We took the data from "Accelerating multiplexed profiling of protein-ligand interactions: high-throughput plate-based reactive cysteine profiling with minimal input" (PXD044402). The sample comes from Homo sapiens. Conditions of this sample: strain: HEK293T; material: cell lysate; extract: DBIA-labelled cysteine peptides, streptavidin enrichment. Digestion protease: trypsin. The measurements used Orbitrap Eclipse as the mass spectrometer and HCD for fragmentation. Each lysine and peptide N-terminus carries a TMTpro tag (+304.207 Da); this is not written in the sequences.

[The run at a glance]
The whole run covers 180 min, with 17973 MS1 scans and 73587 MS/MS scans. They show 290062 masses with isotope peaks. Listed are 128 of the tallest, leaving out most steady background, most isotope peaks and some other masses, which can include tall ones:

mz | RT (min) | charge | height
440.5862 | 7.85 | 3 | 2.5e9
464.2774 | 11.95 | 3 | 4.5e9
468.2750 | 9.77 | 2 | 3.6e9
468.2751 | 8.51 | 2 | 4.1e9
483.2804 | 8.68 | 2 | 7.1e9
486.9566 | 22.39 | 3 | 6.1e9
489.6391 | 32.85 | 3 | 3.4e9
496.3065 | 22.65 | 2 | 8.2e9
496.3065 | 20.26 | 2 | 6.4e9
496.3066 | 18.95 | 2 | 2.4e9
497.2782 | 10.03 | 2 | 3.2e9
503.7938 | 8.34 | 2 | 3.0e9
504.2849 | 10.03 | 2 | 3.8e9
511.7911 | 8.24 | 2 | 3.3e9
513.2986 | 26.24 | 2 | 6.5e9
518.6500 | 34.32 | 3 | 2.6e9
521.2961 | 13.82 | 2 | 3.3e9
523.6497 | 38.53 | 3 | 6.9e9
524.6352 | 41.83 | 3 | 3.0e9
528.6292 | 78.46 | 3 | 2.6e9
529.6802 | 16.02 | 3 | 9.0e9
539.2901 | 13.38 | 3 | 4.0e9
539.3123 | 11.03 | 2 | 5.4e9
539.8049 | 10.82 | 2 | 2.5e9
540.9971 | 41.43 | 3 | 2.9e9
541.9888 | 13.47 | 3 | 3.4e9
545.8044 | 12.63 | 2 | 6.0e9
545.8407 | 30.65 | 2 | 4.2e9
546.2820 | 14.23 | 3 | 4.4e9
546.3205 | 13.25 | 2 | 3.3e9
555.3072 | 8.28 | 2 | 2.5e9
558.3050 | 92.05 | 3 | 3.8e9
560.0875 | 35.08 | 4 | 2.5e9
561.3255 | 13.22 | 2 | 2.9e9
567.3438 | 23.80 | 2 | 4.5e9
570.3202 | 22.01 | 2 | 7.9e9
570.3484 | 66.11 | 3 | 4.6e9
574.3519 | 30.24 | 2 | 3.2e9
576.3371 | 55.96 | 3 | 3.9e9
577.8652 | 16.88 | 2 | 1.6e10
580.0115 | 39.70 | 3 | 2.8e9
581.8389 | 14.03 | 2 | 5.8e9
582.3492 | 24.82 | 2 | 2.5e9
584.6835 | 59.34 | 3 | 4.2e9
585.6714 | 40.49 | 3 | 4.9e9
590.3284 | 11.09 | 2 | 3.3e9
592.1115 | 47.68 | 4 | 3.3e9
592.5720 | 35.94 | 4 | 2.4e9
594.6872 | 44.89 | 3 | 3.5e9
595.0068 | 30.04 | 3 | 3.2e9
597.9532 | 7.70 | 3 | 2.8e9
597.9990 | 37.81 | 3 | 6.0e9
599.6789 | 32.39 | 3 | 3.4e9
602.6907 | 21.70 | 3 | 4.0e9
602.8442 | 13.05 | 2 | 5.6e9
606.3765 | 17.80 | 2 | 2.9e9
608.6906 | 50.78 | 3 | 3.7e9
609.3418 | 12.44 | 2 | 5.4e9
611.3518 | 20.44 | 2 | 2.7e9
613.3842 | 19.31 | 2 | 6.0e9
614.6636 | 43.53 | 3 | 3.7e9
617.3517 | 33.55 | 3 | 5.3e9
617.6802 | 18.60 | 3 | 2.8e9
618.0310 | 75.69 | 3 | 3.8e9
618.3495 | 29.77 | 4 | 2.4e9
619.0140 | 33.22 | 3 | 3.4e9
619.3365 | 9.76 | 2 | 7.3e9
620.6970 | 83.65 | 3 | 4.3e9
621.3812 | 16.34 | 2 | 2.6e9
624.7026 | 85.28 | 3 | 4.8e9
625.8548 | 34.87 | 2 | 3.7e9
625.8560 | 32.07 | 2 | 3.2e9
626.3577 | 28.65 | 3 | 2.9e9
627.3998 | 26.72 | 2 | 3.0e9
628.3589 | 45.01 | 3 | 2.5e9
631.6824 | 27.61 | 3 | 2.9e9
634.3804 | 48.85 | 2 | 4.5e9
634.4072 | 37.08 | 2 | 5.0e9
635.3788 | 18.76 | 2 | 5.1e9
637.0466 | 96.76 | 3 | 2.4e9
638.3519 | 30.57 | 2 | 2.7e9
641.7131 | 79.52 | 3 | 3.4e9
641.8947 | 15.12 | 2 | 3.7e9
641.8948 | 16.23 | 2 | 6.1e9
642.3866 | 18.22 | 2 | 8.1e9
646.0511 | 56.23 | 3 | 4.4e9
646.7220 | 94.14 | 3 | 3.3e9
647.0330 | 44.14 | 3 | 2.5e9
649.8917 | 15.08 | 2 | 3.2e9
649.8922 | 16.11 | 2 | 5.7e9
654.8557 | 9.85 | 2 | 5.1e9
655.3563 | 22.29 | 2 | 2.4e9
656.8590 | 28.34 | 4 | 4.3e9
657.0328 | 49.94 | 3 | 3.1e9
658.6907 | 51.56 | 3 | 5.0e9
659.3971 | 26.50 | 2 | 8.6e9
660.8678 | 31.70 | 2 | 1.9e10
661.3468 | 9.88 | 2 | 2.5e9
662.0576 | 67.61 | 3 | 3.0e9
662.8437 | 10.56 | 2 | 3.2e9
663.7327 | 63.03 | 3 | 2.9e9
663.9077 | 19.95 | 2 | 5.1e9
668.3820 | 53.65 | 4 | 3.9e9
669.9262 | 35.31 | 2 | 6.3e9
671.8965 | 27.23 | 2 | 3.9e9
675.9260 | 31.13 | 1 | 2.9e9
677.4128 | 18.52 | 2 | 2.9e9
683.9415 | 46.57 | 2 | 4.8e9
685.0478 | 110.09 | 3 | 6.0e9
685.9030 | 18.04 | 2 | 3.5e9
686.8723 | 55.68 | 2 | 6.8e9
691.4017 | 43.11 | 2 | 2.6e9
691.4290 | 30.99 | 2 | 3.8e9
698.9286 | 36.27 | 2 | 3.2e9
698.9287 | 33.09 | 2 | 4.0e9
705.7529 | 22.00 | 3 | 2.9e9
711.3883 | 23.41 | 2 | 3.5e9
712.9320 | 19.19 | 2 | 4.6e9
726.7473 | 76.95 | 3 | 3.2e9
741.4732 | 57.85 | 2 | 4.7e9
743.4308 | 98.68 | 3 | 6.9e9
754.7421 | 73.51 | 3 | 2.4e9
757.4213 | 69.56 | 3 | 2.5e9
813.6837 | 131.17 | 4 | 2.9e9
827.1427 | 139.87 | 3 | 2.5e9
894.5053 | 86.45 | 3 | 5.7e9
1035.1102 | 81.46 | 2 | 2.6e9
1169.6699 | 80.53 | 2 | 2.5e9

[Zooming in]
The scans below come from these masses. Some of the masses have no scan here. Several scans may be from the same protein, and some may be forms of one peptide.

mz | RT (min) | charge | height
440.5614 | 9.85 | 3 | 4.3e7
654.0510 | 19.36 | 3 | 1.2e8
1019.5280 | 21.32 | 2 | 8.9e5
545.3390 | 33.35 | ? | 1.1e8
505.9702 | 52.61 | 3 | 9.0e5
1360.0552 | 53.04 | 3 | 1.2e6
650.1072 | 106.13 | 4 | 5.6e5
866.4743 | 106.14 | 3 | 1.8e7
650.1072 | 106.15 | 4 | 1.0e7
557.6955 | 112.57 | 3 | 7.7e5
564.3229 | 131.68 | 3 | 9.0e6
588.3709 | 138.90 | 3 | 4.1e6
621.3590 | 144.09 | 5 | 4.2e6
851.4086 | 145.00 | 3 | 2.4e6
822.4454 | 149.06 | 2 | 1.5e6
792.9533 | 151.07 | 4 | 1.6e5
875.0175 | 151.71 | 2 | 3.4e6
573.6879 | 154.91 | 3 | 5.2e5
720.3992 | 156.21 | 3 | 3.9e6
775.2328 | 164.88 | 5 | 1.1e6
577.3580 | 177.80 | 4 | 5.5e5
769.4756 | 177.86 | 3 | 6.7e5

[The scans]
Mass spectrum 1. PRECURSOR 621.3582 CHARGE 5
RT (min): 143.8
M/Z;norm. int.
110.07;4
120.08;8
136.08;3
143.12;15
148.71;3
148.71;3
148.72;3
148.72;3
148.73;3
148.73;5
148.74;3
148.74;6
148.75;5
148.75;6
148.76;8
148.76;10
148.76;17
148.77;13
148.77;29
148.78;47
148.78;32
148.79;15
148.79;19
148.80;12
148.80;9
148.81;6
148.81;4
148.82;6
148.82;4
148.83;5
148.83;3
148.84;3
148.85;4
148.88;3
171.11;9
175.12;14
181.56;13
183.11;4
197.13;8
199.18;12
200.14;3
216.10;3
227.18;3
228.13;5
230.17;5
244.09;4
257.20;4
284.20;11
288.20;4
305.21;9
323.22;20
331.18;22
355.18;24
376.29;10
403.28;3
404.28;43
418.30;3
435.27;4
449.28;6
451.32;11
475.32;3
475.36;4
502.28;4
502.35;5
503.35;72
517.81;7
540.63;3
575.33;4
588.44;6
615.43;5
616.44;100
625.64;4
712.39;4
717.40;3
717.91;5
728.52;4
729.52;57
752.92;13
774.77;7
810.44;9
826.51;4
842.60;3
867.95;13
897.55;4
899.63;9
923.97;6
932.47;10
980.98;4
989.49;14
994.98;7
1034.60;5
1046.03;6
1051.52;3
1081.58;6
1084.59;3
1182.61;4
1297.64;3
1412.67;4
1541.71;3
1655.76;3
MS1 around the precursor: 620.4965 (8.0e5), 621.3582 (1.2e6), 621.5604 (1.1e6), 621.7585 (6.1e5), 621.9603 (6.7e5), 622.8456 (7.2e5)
Best candidate: unassigned

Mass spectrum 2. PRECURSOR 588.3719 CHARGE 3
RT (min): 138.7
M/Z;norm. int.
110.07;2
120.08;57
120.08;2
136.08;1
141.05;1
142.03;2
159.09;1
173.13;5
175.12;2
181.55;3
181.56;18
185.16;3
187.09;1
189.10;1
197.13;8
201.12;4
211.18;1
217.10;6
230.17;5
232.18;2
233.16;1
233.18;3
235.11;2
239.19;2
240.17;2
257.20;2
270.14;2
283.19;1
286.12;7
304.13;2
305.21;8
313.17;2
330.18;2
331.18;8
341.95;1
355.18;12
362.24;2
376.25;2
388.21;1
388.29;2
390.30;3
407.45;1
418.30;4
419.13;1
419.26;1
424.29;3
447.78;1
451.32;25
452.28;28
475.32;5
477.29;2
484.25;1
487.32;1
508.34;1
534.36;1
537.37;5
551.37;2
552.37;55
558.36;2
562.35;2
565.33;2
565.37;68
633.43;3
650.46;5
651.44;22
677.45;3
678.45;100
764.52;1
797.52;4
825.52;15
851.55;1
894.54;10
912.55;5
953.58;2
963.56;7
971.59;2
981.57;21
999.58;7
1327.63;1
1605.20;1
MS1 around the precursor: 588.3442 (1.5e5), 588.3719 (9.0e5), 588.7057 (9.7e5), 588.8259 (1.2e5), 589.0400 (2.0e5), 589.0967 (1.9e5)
Best candidate: FLLFSSLVTK
Reliability: 99%
Annotation: 120.08 [imm. F], 173.13 [int SL-CO], 201.12 [int SL], 217.10 [int FS-H2O], 235.11 [int FS], 305.21 [intact tag], 424.29 [a1], 451.32 [y1], 452.28 [b1], 534.36 [y2-H2O], 537.37 [a2], 552.37 [y2], 565.37 [b2], 633.43 [y3-H2O], 650.46 [a3], 651.44 [y3], 678.45 [b3], 764.52 [y4], 797.52 [a4], 825.52 [b4], 851.55 [y5], 894.54 [b5-H2O], 912.55 [b5], 971.59 [a6], 981.57 [b6-H2O], 999.58 [b6]

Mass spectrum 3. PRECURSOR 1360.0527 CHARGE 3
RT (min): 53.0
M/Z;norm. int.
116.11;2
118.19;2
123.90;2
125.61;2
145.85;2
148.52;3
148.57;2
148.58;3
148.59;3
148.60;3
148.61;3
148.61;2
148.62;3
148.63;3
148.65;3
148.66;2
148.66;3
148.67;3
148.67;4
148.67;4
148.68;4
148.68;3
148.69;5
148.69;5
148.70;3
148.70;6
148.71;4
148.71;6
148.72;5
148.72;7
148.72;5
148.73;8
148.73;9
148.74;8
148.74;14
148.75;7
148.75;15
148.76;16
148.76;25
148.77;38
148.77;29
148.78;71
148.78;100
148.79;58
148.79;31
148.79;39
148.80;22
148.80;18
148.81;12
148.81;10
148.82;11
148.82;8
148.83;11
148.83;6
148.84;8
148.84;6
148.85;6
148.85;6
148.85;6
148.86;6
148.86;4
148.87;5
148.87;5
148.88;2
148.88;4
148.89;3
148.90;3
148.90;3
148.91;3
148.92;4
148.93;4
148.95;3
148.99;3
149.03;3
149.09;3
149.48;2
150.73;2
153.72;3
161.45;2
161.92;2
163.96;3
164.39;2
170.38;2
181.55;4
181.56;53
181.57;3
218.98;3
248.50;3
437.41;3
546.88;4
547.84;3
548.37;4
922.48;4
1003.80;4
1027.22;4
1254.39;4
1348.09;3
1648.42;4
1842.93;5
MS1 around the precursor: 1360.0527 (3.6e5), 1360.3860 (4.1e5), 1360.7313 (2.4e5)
Best candidate: none found

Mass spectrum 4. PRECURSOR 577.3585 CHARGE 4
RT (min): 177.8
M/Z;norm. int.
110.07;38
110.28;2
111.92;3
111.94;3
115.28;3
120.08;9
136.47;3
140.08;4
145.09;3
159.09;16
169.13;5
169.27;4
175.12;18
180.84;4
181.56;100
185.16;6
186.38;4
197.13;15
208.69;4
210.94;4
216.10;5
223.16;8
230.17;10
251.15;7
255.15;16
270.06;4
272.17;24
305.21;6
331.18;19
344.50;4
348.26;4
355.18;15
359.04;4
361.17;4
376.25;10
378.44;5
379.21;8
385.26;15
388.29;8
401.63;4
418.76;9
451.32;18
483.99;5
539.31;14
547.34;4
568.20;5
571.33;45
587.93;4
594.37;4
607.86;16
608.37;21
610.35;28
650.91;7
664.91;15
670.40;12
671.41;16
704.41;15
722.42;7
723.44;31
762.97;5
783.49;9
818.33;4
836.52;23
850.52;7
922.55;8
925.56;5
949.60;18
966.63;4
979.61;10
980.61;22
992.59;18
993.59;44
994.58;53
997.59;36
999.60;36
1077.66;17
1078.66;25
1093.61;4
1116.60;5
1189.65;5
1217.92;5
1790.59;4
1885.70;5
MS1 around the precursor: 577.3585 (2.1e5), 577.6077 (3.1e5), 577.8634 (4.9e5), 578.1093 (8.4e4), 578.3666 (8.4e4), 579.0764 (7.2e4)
Best candidate: AYALLLQHLPVLVWLPR
Reliability: 99%
Annotation: 110.07 [imm. H], 159.09 [imm. W], 175.12 [y1], 255.15 [y2-NH3], 272.17 [y2], 305.21 [intact tag], 348.26 [a1], 376.25 [b1], 379.21 [int LQH], 385.26 [y3], 539.31 [b2], 571.33 [y4], 607.86 [b8++], 608.37 [b8++ isotope], 610.35 [b3], 670.40 [y5], 723.44 [b4], 783.49 [y6], 836.52 [b5], 949.60 [b6], 979.61 [y8], 1077.66 [b7]

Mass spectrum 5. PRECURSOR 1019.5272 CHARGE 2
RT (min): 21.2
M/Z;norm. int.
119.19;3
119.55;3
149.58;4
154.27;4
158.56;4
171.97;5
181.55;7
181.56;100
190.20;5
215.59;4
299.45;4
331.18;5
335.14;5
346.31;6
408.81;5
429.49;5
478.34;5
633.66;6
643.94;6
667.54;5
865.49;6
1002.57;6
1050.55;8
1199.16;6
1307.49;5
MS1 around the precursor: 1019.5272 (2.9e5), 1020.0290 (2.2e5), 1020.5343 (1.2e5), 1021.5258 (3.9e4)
Best candidate: no peptide assigned

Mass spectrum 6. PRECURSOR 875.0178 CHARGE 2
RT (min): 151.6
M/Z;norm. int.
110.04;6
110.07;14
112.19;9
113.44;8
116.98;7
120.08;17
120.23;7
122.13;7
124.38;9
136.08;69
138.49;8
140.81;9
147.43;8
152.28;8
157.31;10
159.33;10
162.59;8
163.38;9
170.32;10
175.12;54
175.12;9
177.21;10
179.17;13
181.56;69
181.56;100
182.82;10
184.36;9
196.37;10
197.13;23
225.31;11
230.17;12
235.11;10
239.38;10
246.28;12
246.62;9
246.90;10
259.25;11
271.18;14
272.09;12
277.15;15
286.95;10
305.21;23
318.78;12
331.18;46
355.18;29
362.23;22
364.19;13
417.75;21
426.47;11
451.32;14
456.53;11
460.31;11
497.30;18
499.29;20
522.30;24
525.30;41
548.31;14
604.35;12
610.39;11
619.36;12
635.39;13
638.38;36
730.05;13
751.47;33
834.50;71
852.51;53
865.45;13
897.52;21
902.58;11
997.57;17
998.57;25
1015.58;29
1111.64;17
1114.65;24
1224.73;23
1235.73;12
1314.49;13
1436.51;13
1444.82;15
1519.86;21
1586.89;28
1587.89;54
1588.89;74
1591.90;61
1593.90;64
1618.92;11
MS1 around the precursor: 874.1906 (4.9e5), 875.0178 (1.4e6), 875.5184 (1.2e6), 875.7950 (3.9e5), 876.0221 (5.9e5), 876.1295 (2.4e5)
Best candidate: GYLLTYVIAYIR
Reliability: 99%
Annotation: 136.08 [imm. Y], 175.12 [y1], 271.18 [y2-NH3], 305.21 [intact tag], 362.23 [b1], 364.19 [int TYV], 497.30 [a2], 522.30 [y4], 525.30 [b2], 604.35 [y10-NH3++], 610.39 [a3], 635.39 [y5], 638.38 [b3], 751.47 [b4], 834.50 [b5-H2O], 852.51 [b5], 897.52 [y7], 997.57 [b6-H2O], 998.57 [y8], 1015.58 [b6], 1111.64 [y9], 1114.65 [b7], 1224.73 [y10]

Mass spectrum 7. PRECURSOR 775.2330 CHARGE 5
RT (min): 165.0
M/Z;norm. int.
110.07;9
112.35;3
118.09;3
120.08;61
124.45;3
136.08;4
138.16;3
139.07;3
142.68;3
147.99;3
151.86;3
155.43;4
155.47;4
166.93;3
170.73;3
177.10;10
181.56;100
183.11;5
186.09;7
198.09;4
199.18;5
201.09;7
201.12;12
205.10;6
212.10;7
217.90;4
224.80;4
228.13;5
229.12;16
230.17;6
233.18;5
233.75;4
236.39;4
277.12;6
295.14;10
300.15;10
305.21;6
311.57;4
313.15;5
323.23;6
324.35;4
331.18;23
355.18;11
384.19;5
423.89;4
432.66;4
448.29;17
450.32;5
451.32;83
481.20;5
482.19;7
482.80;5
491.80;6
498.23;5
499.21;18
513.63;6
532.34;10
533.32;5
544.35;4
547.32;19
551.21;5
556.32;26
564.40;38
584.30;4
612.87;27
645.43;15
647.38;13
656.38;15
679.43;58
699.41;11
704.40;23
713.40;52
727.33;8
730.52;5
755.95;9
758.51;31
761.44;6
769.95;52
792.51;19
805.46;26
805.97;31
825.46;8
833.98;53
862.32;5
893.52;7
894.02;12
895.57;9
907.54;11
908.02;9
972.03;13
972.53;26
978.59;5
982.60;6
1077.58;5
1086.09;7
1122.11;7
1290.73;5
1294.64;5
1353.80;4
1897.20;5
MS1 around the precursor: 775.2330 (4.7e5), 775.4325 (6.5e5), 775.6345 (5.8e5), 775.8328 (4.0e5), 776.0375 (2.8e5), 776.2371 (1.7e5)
Best candidate: LNLIHSEISNLAGFEVEAIINPTNADIDLK
Reliability: 99%
Annotation: 110.07 [imm. H], 120.08 [imm. F], 177.10 [int GF-CO], 183.11 [int IS-H2O], 186.09 [int NA], 201.09 [int EA], 201.12 [int IS], 205.10 [int GF], 212.10 [int NP], 228.13 [int NL], 229.12 [int EV], 277.12 [int FE], 295.14 [int NPT-H2O], 300.15 [int VEA], 305.21 [intact tag], 313.15 [int NPT], 384.19 [int PTNA], 448.29 [b5++], 451.32 [y1], 482.80 [b6-H2O++], 491.80 [b6++], 499.21 [int PTNAD], 532.34 [b2], 547.32 [b7-H2O++], 556.32 [b7++], 564.40 [y2], 612.87 [b8++], 645.43 [b3], 647.38 [b9-H2O++], 656.38 [b9++], 679.43 [y3], 704.40 [b10-H2O++], 713.40 [b10++], 730.52 [a4], 758.51 [b4], 761.44 [b11-NH3++], 769.95 [b11++], 792.51 [y4], 805.46 [b12++], 805.97 [b12++ isotope], 825.46 [b13-NH3++], 833.98 [b13++], 895.57 [b5], 907.54 [y5], 972.03 [b15++], 972.53 [b15++ isotope], 978.59 [y6], 982.60 [b6], 1077.58 [b17-NH3++], 1086.09 [b17++], 1290.73 [y9]

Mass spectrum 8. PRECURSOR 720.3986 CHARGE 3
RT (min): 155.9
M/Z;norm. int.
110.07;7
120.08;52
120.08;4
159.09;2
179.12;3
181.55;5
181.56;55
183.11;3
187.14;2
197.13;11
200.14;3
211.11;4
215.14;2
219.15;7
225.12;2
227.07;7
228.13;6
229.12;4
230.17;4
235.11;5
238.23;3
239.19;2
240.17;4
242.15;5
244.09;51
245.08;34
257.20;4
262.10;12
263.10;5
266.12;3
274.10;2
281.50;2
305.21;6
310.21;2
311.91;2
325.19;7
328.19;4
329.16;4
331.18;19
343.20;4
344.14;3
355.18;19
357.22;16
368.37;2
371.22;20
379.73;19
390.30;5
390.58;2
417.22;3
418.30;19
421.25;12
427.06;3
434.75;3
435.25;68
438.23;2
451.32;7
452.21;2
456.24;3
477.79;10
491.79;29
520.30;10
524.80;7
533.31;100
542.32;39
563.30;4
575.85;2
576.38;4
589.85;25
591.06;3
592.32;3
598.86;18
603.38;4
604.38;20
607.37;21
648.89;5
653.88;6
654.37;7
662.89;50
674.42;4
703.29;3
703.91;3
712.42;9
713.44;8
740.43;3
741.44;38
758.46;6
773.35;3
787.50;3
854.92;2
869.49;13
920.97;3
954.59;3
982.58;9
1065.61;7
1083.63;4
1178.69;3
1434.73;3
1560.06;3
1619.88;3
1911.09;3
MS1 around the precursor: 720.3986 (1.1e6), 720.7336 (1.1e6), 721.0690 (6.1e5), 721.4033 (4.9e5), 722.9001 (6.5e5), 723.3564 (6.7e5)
Best candidate: LWHQLTLQVLDFVQD
Reliability: 99%
Annotation: 110.07 [imm. H], 120.08 [imm. F], 159.09 [imm. W], 187.14 [int LT-CO], 197.13 [int LT-H2O], 200.14 [int QV-CO], 215.14 [int LT], 228.13 [int QV], 229.12 [int LD], 235.11 [int DF-CO], 242.15 [int QL], 244.09 [y2-H2O], 245.08 [y2-NH3], 262.10 [y2], 263.10 [int DF], 266.12 [int HQ], 305.21 [intact tag], 325.19 [int QLT-H2O], 328.19 [int VLD], 343.20 [int QLT], 344.14 [y3-NH3], 371.22 [b3++], 390.30 [a1], 418.30 [b1], 435.25 [b4++], 452.21 [int WHQ], 456.24 [int QVLD], 491.79 [b5++], 533.31 [b6-H2O++], 542.32 [b6++], 576.38 [a2], 589.85 [b7-H2O++], 598.86 [b7++], 604.38 [b2], 653.88 [b8-H2O++], 654.37 [b8-NH3++], 662.89 [b8++], 703.91 [b9-NH3++], 712.42 [b9++], 713.44 [a3], 741.44 [b3], 869.49 [b4], 954.59 [a5], 982.58 [b5], 1065.61 [b6-H2O], 1083.63 [b6], 1178.69 [b7-H2O]

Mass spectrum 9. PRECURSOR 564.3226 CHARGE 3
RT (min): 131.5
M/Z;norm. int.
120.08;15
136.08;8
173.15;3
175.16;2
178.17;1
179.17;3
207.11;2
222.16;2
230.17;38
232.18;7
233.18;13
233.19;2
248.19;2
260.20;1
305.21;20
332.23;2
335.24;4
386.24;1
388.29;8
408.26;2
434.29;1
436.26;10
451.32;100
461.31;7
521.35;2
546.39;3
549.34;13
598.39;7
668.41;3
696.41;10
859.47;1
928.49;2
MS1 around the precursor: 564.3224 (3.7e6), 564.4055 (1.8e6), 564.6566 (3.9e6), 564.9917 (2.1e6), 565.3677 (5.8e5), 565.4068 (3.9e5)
Best candidate: MLFYSFFK
Reliability: 99%
Annotation: 120.08 [imm. F], 136.08 [imm. Y], 305.21 [intact tag], 408.26 [a1], 434.29 [y1-NH3], 436.26 [b1], 451.32 [y1], 521.35 [a2], 549.34 [b2], 598.39 [y2], 668.41 [a3], 696.41 [b3], 859.47 [b4], 928.49 [b5-H2O]

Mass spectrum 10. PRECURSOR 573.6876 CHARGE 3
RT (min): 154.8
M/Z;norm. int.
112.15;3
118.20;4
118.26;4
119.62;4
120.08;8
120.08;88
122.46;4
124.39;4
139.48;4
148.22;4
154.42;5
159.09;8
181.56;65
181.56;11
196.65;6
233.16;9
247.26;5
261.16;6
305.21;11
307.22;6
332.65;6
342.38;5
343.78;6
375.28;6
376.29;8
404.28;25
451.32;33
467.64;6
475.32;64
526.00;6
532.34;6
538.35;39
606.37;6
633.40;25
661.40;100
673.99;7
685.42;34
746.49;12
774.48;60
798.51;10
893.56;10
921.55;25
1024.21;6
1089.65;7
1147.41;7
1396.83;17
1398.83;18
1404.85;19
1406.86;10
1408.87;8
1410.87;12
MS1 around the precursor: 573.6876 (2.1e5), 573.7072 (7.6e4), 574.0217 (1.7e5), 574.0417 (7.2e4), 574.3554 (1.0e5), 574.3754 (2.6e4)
Best candidate: VAWLFLFSK
Reliability: 99%
Annotation: 120.08 [imm. F], 159.09 [imm. W], 233.16 [int LF-CO], 261.16 [int LF], 305.21 [intact tag], 376.29 [a1], 404.28 [b1], 451.32 [y1], 475.32 [b2], 538.35 [y2], 633.40 [a3], 661.40 [b3], 685.42 [y3], 746.49 [a4], 774.48 [b4], 798.51 [y4], 893.56 [a5], 921.55 [b5]

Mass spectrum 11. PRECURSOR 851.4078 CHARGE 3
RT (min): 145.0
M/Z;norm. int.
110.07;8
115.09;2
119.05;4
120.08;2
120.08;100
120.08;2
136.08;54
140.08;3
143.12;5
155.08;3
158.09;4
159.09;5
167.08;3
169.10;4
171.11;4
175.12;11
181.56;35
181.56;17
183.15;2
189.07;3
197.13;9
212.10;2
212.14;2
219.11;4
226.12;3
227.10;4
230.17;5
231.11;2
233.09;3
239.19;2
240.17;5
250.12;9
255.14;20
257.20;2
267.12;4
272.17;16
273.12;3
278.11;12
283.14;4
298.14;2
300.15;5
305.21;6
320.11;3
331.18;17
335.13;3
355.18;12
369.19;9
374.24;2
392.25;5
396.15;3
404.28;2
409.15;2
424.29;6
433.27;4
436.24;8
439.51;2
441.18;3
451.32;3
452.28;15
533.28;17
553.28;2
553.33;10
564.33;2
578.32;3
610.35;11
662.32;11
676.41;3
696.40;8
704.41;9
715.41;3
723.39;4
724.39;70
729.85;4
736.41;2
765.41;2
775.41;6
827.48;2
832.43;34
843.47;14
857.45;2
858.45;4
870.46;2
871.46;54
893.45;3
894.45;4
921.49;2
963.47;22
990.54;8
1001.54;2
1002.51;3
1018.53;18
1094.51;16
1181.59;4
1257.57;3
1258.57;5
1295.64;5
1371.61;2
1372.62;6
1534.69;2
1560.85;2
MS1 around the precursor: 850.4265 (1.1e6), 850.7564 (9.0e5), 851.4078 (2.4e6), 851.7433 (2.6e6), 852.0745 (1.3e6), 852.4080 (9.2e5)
Best candidate: FTGNFFYNYMMGIEFNPR
Reliability: 99%
Annotation: 120.08 [imm. F], 136.08 [imm. Y], 143.12 [int GI-CO], 158.09 [y1-NH3], 171.11 [int GI], 175.12 [y1], 189.07 [int MG], 212.10 [int NP], 250.12 [int YN-CO], 255.14 [y2-NH3], 272.17 [y2], 273.12 [int TGN], 278.11 [int YN], 300.15 [int GIE], 305.21 [intact tag], 320.11 [int MMG], 369.19 [y3-NH3], 409.15 [int NYM], 424.29 [a1], 441.18 [int YNY], 452.28 [b1], 533.28 [y4], 553.33 [b2], 610.35 [b3], 662.32 [y5], 696.40 [a4], 724.39 [b4], 775.41 [y6], 832.43 [y7], 843.47 [a5], 871.46 [b5], 963.47 [y8], 990.54 [a6], 1018.53 [b6], 1094.51 [y9], 1181.59 [b7], 1257.57 [y10], 1258.57 [y10 isotope], 1295.64 [b8], 1371.61 [y11], 1534.69 [y12]

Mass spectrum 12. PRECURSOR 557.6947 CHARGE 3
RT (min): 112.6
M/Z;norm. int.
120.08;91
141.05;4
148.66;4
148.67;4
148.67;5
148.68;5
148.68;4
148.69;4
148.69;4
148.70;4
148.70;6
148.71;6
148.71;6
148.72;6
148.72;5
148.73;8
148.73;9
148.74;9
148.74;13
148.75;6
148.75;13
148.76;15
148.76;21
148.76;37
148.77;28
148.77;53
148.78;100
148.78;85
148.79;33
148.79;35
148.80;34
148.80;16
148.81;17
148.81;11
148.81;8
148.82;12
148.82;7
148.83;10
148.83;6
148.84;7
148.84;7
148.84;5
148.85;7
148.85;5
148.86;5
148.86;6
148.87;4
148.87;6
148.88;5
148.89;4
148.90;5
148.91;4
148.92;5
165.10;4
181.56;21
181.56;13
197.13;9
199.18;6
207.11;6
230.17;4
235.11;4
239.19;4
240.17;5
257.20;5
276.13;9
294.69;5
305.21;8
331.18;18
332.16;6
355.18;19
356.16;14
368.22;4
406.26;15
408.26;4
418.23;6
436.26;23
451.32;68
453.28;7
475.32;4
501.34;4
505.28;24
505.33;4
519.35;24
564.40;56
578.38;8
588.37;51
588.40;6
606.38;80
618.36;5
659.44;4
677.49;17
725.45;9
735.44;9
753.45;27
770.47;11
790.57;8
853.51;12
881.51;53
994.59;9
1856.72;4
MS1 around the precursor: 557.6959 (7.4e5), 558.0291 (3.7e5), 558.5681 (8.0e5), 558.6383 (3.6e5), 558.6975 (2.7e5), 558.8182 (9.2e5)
Best candidate: TLSFQLLLK
Reliability: 99%
Annotation: 120.08 [imm. F], 305.21 [intact tag], 406.26 [b1], 451.32 [y1], 501.34 [b2-H2O], 519.35 [b2], 564.40 [y2], 578.38 [a3], 588.37 [b3-H2O], 606.38 [b3], 677.49 [y3], 725.45 [a4], 735.44 [b4-H2O], 753.45 [b4], 790.57 [y4], 853.51 [a5], 881.51 [b5], 994.59 [b6]

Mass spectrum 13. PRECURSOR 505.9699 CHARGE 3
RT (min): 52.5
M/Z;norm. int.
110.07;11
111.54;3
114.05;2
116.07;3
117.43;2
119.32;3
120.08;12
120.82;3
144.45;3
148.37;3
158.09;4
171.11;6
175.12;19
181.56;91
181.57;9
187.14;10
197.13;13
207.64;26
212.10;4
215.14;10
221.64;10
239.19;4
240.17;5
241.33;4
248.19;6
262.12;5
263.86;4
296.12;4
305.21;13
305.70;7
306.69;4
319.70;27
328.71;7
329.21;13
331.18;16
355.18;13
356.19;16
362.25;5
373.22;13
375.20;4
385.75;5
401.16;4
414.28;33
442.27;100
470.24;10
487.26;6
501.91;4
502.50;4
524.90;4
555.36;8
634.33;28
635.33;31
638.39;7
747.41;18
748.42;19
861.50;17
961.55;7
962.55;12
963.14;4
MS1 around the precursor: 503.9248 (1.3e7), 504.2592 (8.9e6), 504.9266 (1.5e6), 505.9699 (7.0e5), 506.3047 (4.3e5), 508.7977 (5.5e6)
Best candidate: HITLIFNPTR
Reliability: 99%
Annotation: 110.07 [imm. H], 120.08 [imm. F], 158.09 [y1-NH3], 175.12 [y1], 187.14 [int IT-CO], 197.13 [int IT-H2O], 212.10 [int NP], 215.14 [int IT], 221.64 [b1++], 262.12 [int FN], 305.21 [intact tag], 319.70 [b3-H2O++], 328.71 [b3++], 356.19 [y3-NH3], 373.22 [y3], 375.20 [int IFN], 414.28 [a1], 442.27 [b1], 470.24 [y4-NH3], 487.26 [y4], 555.36 [b2], 634.33 [y5], 638.39 [b3-H2O], 747.41 [y6], 961.55 [y8]

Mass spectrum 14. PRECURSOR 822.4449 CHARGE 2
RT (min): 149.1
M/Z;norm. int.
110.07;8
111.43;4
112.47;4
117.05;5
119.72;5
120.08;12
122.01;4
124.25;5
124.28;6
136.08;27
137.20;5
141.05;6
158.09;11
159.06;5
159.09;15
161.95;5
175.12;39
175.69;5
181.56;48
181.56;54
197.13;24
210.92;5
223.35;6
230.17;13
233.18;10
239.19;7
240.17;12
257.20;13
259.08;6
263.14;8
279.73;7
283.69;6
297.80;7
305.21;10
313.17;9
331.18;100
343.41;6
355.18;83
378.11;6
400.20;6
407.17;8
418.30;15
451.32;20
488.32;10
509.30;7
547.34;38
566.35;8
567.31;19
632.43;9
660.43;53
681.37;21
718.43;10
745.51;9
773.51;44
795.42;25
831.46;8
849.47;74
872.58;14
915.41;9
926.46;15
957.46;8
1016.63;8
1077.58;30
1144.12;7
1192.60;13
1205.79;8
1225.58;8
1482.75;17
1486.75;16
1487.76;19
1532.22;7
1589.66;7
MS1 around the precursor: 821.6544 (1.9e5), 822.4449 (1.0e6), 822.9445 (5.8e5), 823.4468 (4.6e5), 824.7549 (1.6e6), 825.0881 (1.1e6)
Best candidate: FDIDMMVSLLR
Reliability: 99%
Annotation: 120.08 [imm. F], 158.09 [y1-NH3], 175.12 [y1], 305.21 [intact tag], 378.11 [int DMM], 488.32 [y4], 567.31 [b2], 718.43 [y6], 795.42 [b4], 831.46 [y7-H2O], 849.47 [y7], 926.46 [b5], 1077.58 [y9], 1192.60 [y10], 1225.58 [b8-H2O]

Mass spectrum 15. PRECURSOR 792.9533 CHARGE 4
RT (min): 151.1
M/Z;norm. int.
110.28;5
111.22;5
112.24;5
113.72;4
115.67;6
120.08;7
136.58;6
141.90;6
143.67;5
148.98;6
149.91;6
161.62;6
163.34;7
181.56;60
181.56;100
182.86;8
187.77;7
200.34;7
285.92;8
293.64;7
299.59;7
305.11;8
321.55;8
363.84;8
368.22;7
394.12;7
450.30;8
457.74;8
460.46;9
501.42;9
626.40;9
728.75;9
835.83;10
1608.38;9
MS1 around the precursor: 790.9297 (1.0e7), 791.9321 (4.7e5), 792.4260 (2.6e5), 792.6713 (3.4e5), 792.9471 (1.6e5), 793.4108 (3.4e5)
Best candidate: unassigned

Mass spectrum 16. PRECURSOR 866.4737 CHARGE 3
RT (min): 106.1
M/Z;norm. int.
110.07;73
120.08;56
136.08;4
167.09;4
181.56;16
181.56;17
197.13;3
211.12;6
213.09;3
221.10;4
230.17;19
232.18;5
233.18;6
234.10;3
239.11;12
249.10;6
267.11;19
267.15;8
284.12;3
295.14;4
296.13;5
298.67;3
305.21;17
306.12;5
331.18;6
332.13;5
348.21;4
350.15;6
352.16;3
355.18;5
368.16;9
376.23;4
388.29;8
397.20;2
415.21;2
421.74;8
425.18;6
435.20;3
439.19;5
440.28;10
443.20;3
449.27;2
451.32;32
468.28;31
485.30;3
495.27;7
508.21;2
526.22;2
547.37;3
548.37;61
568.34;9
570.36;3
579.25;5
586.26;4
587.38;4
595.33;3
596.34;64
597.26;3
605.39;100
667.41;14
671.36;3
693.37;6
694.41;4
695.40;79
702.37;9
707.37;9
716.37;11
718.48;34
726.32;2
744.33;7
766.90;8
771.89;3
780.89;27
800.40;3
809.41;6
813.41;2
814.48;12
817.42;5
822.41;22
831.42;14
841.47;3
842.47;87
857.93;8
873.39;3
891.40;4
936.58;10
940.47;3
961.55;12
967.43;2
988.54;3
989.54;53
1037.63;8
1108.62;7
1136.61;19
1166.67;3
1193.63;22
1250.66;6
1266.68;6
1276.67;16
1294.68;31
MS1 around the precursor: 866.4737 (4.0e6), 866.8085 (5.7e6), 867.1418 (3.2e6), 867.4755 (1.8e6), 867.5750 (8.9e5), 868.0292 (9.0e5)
Best candidate: YQVFFFGTHETAFLGPK
Reliability: 99%
Annotation: 110.07 [imm. H], 120.08 [imm. F], 136.08 [imm. Y], 211.12 [int TH-CO], 221.10 [int TH-H2O], 239.11 [int TH], 249.10 [int HE-H2O], 267.11 [int HE], 267.15 [int FF-CO], 295.14 [int FF], 296.13 [int GTH], 305.21 [intact tag], 350.15 [int THE-H2O], 352.16 [int FFG], 368.16 [int THE], 425.18 [int GTHE], 439.19 [int HETA], 440.28 [a1], 443.20 [int FGTH], 451.32 [y1], 468.28 [b1], 548.37 [y2], 568.34 [a2], 587.38 [y3-H2O], 596.34 [b2], 605.39 [y3], 667.41 [a3], 695.40 [b3], 707.37 [b9-H2O++], 716.37 [b9++], 718.48 [y4], 771.89 [b10-H2O++], 780.89 [b10++], 814.48 [a4], 822.41 [b11-H2O++], 831.42 [b11++], 842.47 [b4], 857.93 [b12-H2O++], 936.58 [y6], 940.47 [b13++], 961.55 [a5], 989.54 [b5], 1037.63 [y7], 1108.62 [a6], 1136.61 [b6], 1166.67 [y8], 1193.63 [b7], 1266.68 [a8], 1276.67 [b8-H2O], 1294.68 [b8]

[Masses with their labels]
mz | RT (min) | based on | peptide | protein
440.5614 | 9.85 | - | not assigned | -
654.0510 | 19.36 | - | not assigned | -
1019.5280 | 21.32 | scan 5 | not assigned | -
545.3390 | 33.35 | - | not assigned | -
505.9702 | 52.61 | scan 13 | HITLIFNPTR | NOMO1 (or a close relative)
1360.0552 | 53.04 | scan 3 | not assigned | -
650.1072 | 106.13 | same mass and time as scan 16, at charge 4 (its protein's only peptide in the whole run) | YQVFFFGTHETAFLGPK | HDGF (rests on one peptide)
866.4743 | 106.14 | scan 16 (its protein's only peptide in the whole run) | YQVFFFGTHETAFLGPK | HDGF (rests on one peptide)
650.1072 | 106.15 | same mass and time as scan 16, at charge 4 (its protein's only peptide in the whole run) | YQVFFFGTHETAFLGPK | HDGF (rests on one peptide)
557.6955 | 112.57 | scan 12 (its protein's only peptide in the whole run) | TLSFQLLLK | ZFTRAF1 (rests on one peptide)
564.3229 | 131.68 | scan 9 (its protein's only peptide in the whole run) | MLFYSFFK | LSM2 (rests on one peptide)
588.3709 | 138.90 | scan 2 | FLLFSSLVTK | NOMO1 (or a close relative)
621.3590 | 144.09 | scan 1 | not assigned | -
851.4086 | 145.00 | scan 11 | FTGNFFYNYMMGIEFNPR | DHCR7
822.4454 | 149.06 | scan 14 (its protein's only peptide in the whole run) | FDIDMMVSLLR | MALSU1 (rests on one peptide)
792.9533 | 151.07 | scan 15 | not assigned | -
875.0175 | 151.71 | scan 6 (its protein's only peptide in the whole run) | GYLLTYVIAYIR | AGPS (rests on one peptide)
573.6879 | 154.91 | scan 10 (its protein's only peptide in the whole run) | VAWLFLFSK | ELOVL1 (rests on one peptide)
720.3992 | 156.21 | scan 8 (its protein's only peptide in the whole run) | LWHQLTLQVLDFVQD | PSMD13 (rests on one peptide)
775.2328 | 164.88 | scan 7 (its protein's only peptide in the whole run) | LNLIHSEISNLAGFEVEAIINPTNADIDLK | MACROH2A1 (rests on one peptide)
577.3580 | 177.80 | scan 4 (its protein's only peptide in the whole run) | AYALLLQHLPVLVWLPR | SLC26A6 (rests on one peptide)
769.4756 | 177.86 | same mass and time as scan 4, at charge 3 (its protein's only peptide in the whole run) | AYALLLQHLPVLVWLPR | SLC26A6 (rests on one peptide)

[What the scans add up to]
- Scans 2 and 13: 2 peptides of BOS complex subunit NOMO1 (NOMO1, Q15155). These scans cover residues 235-244 and 1140-1149 of its 1222 residues. Each could also come from a close relative.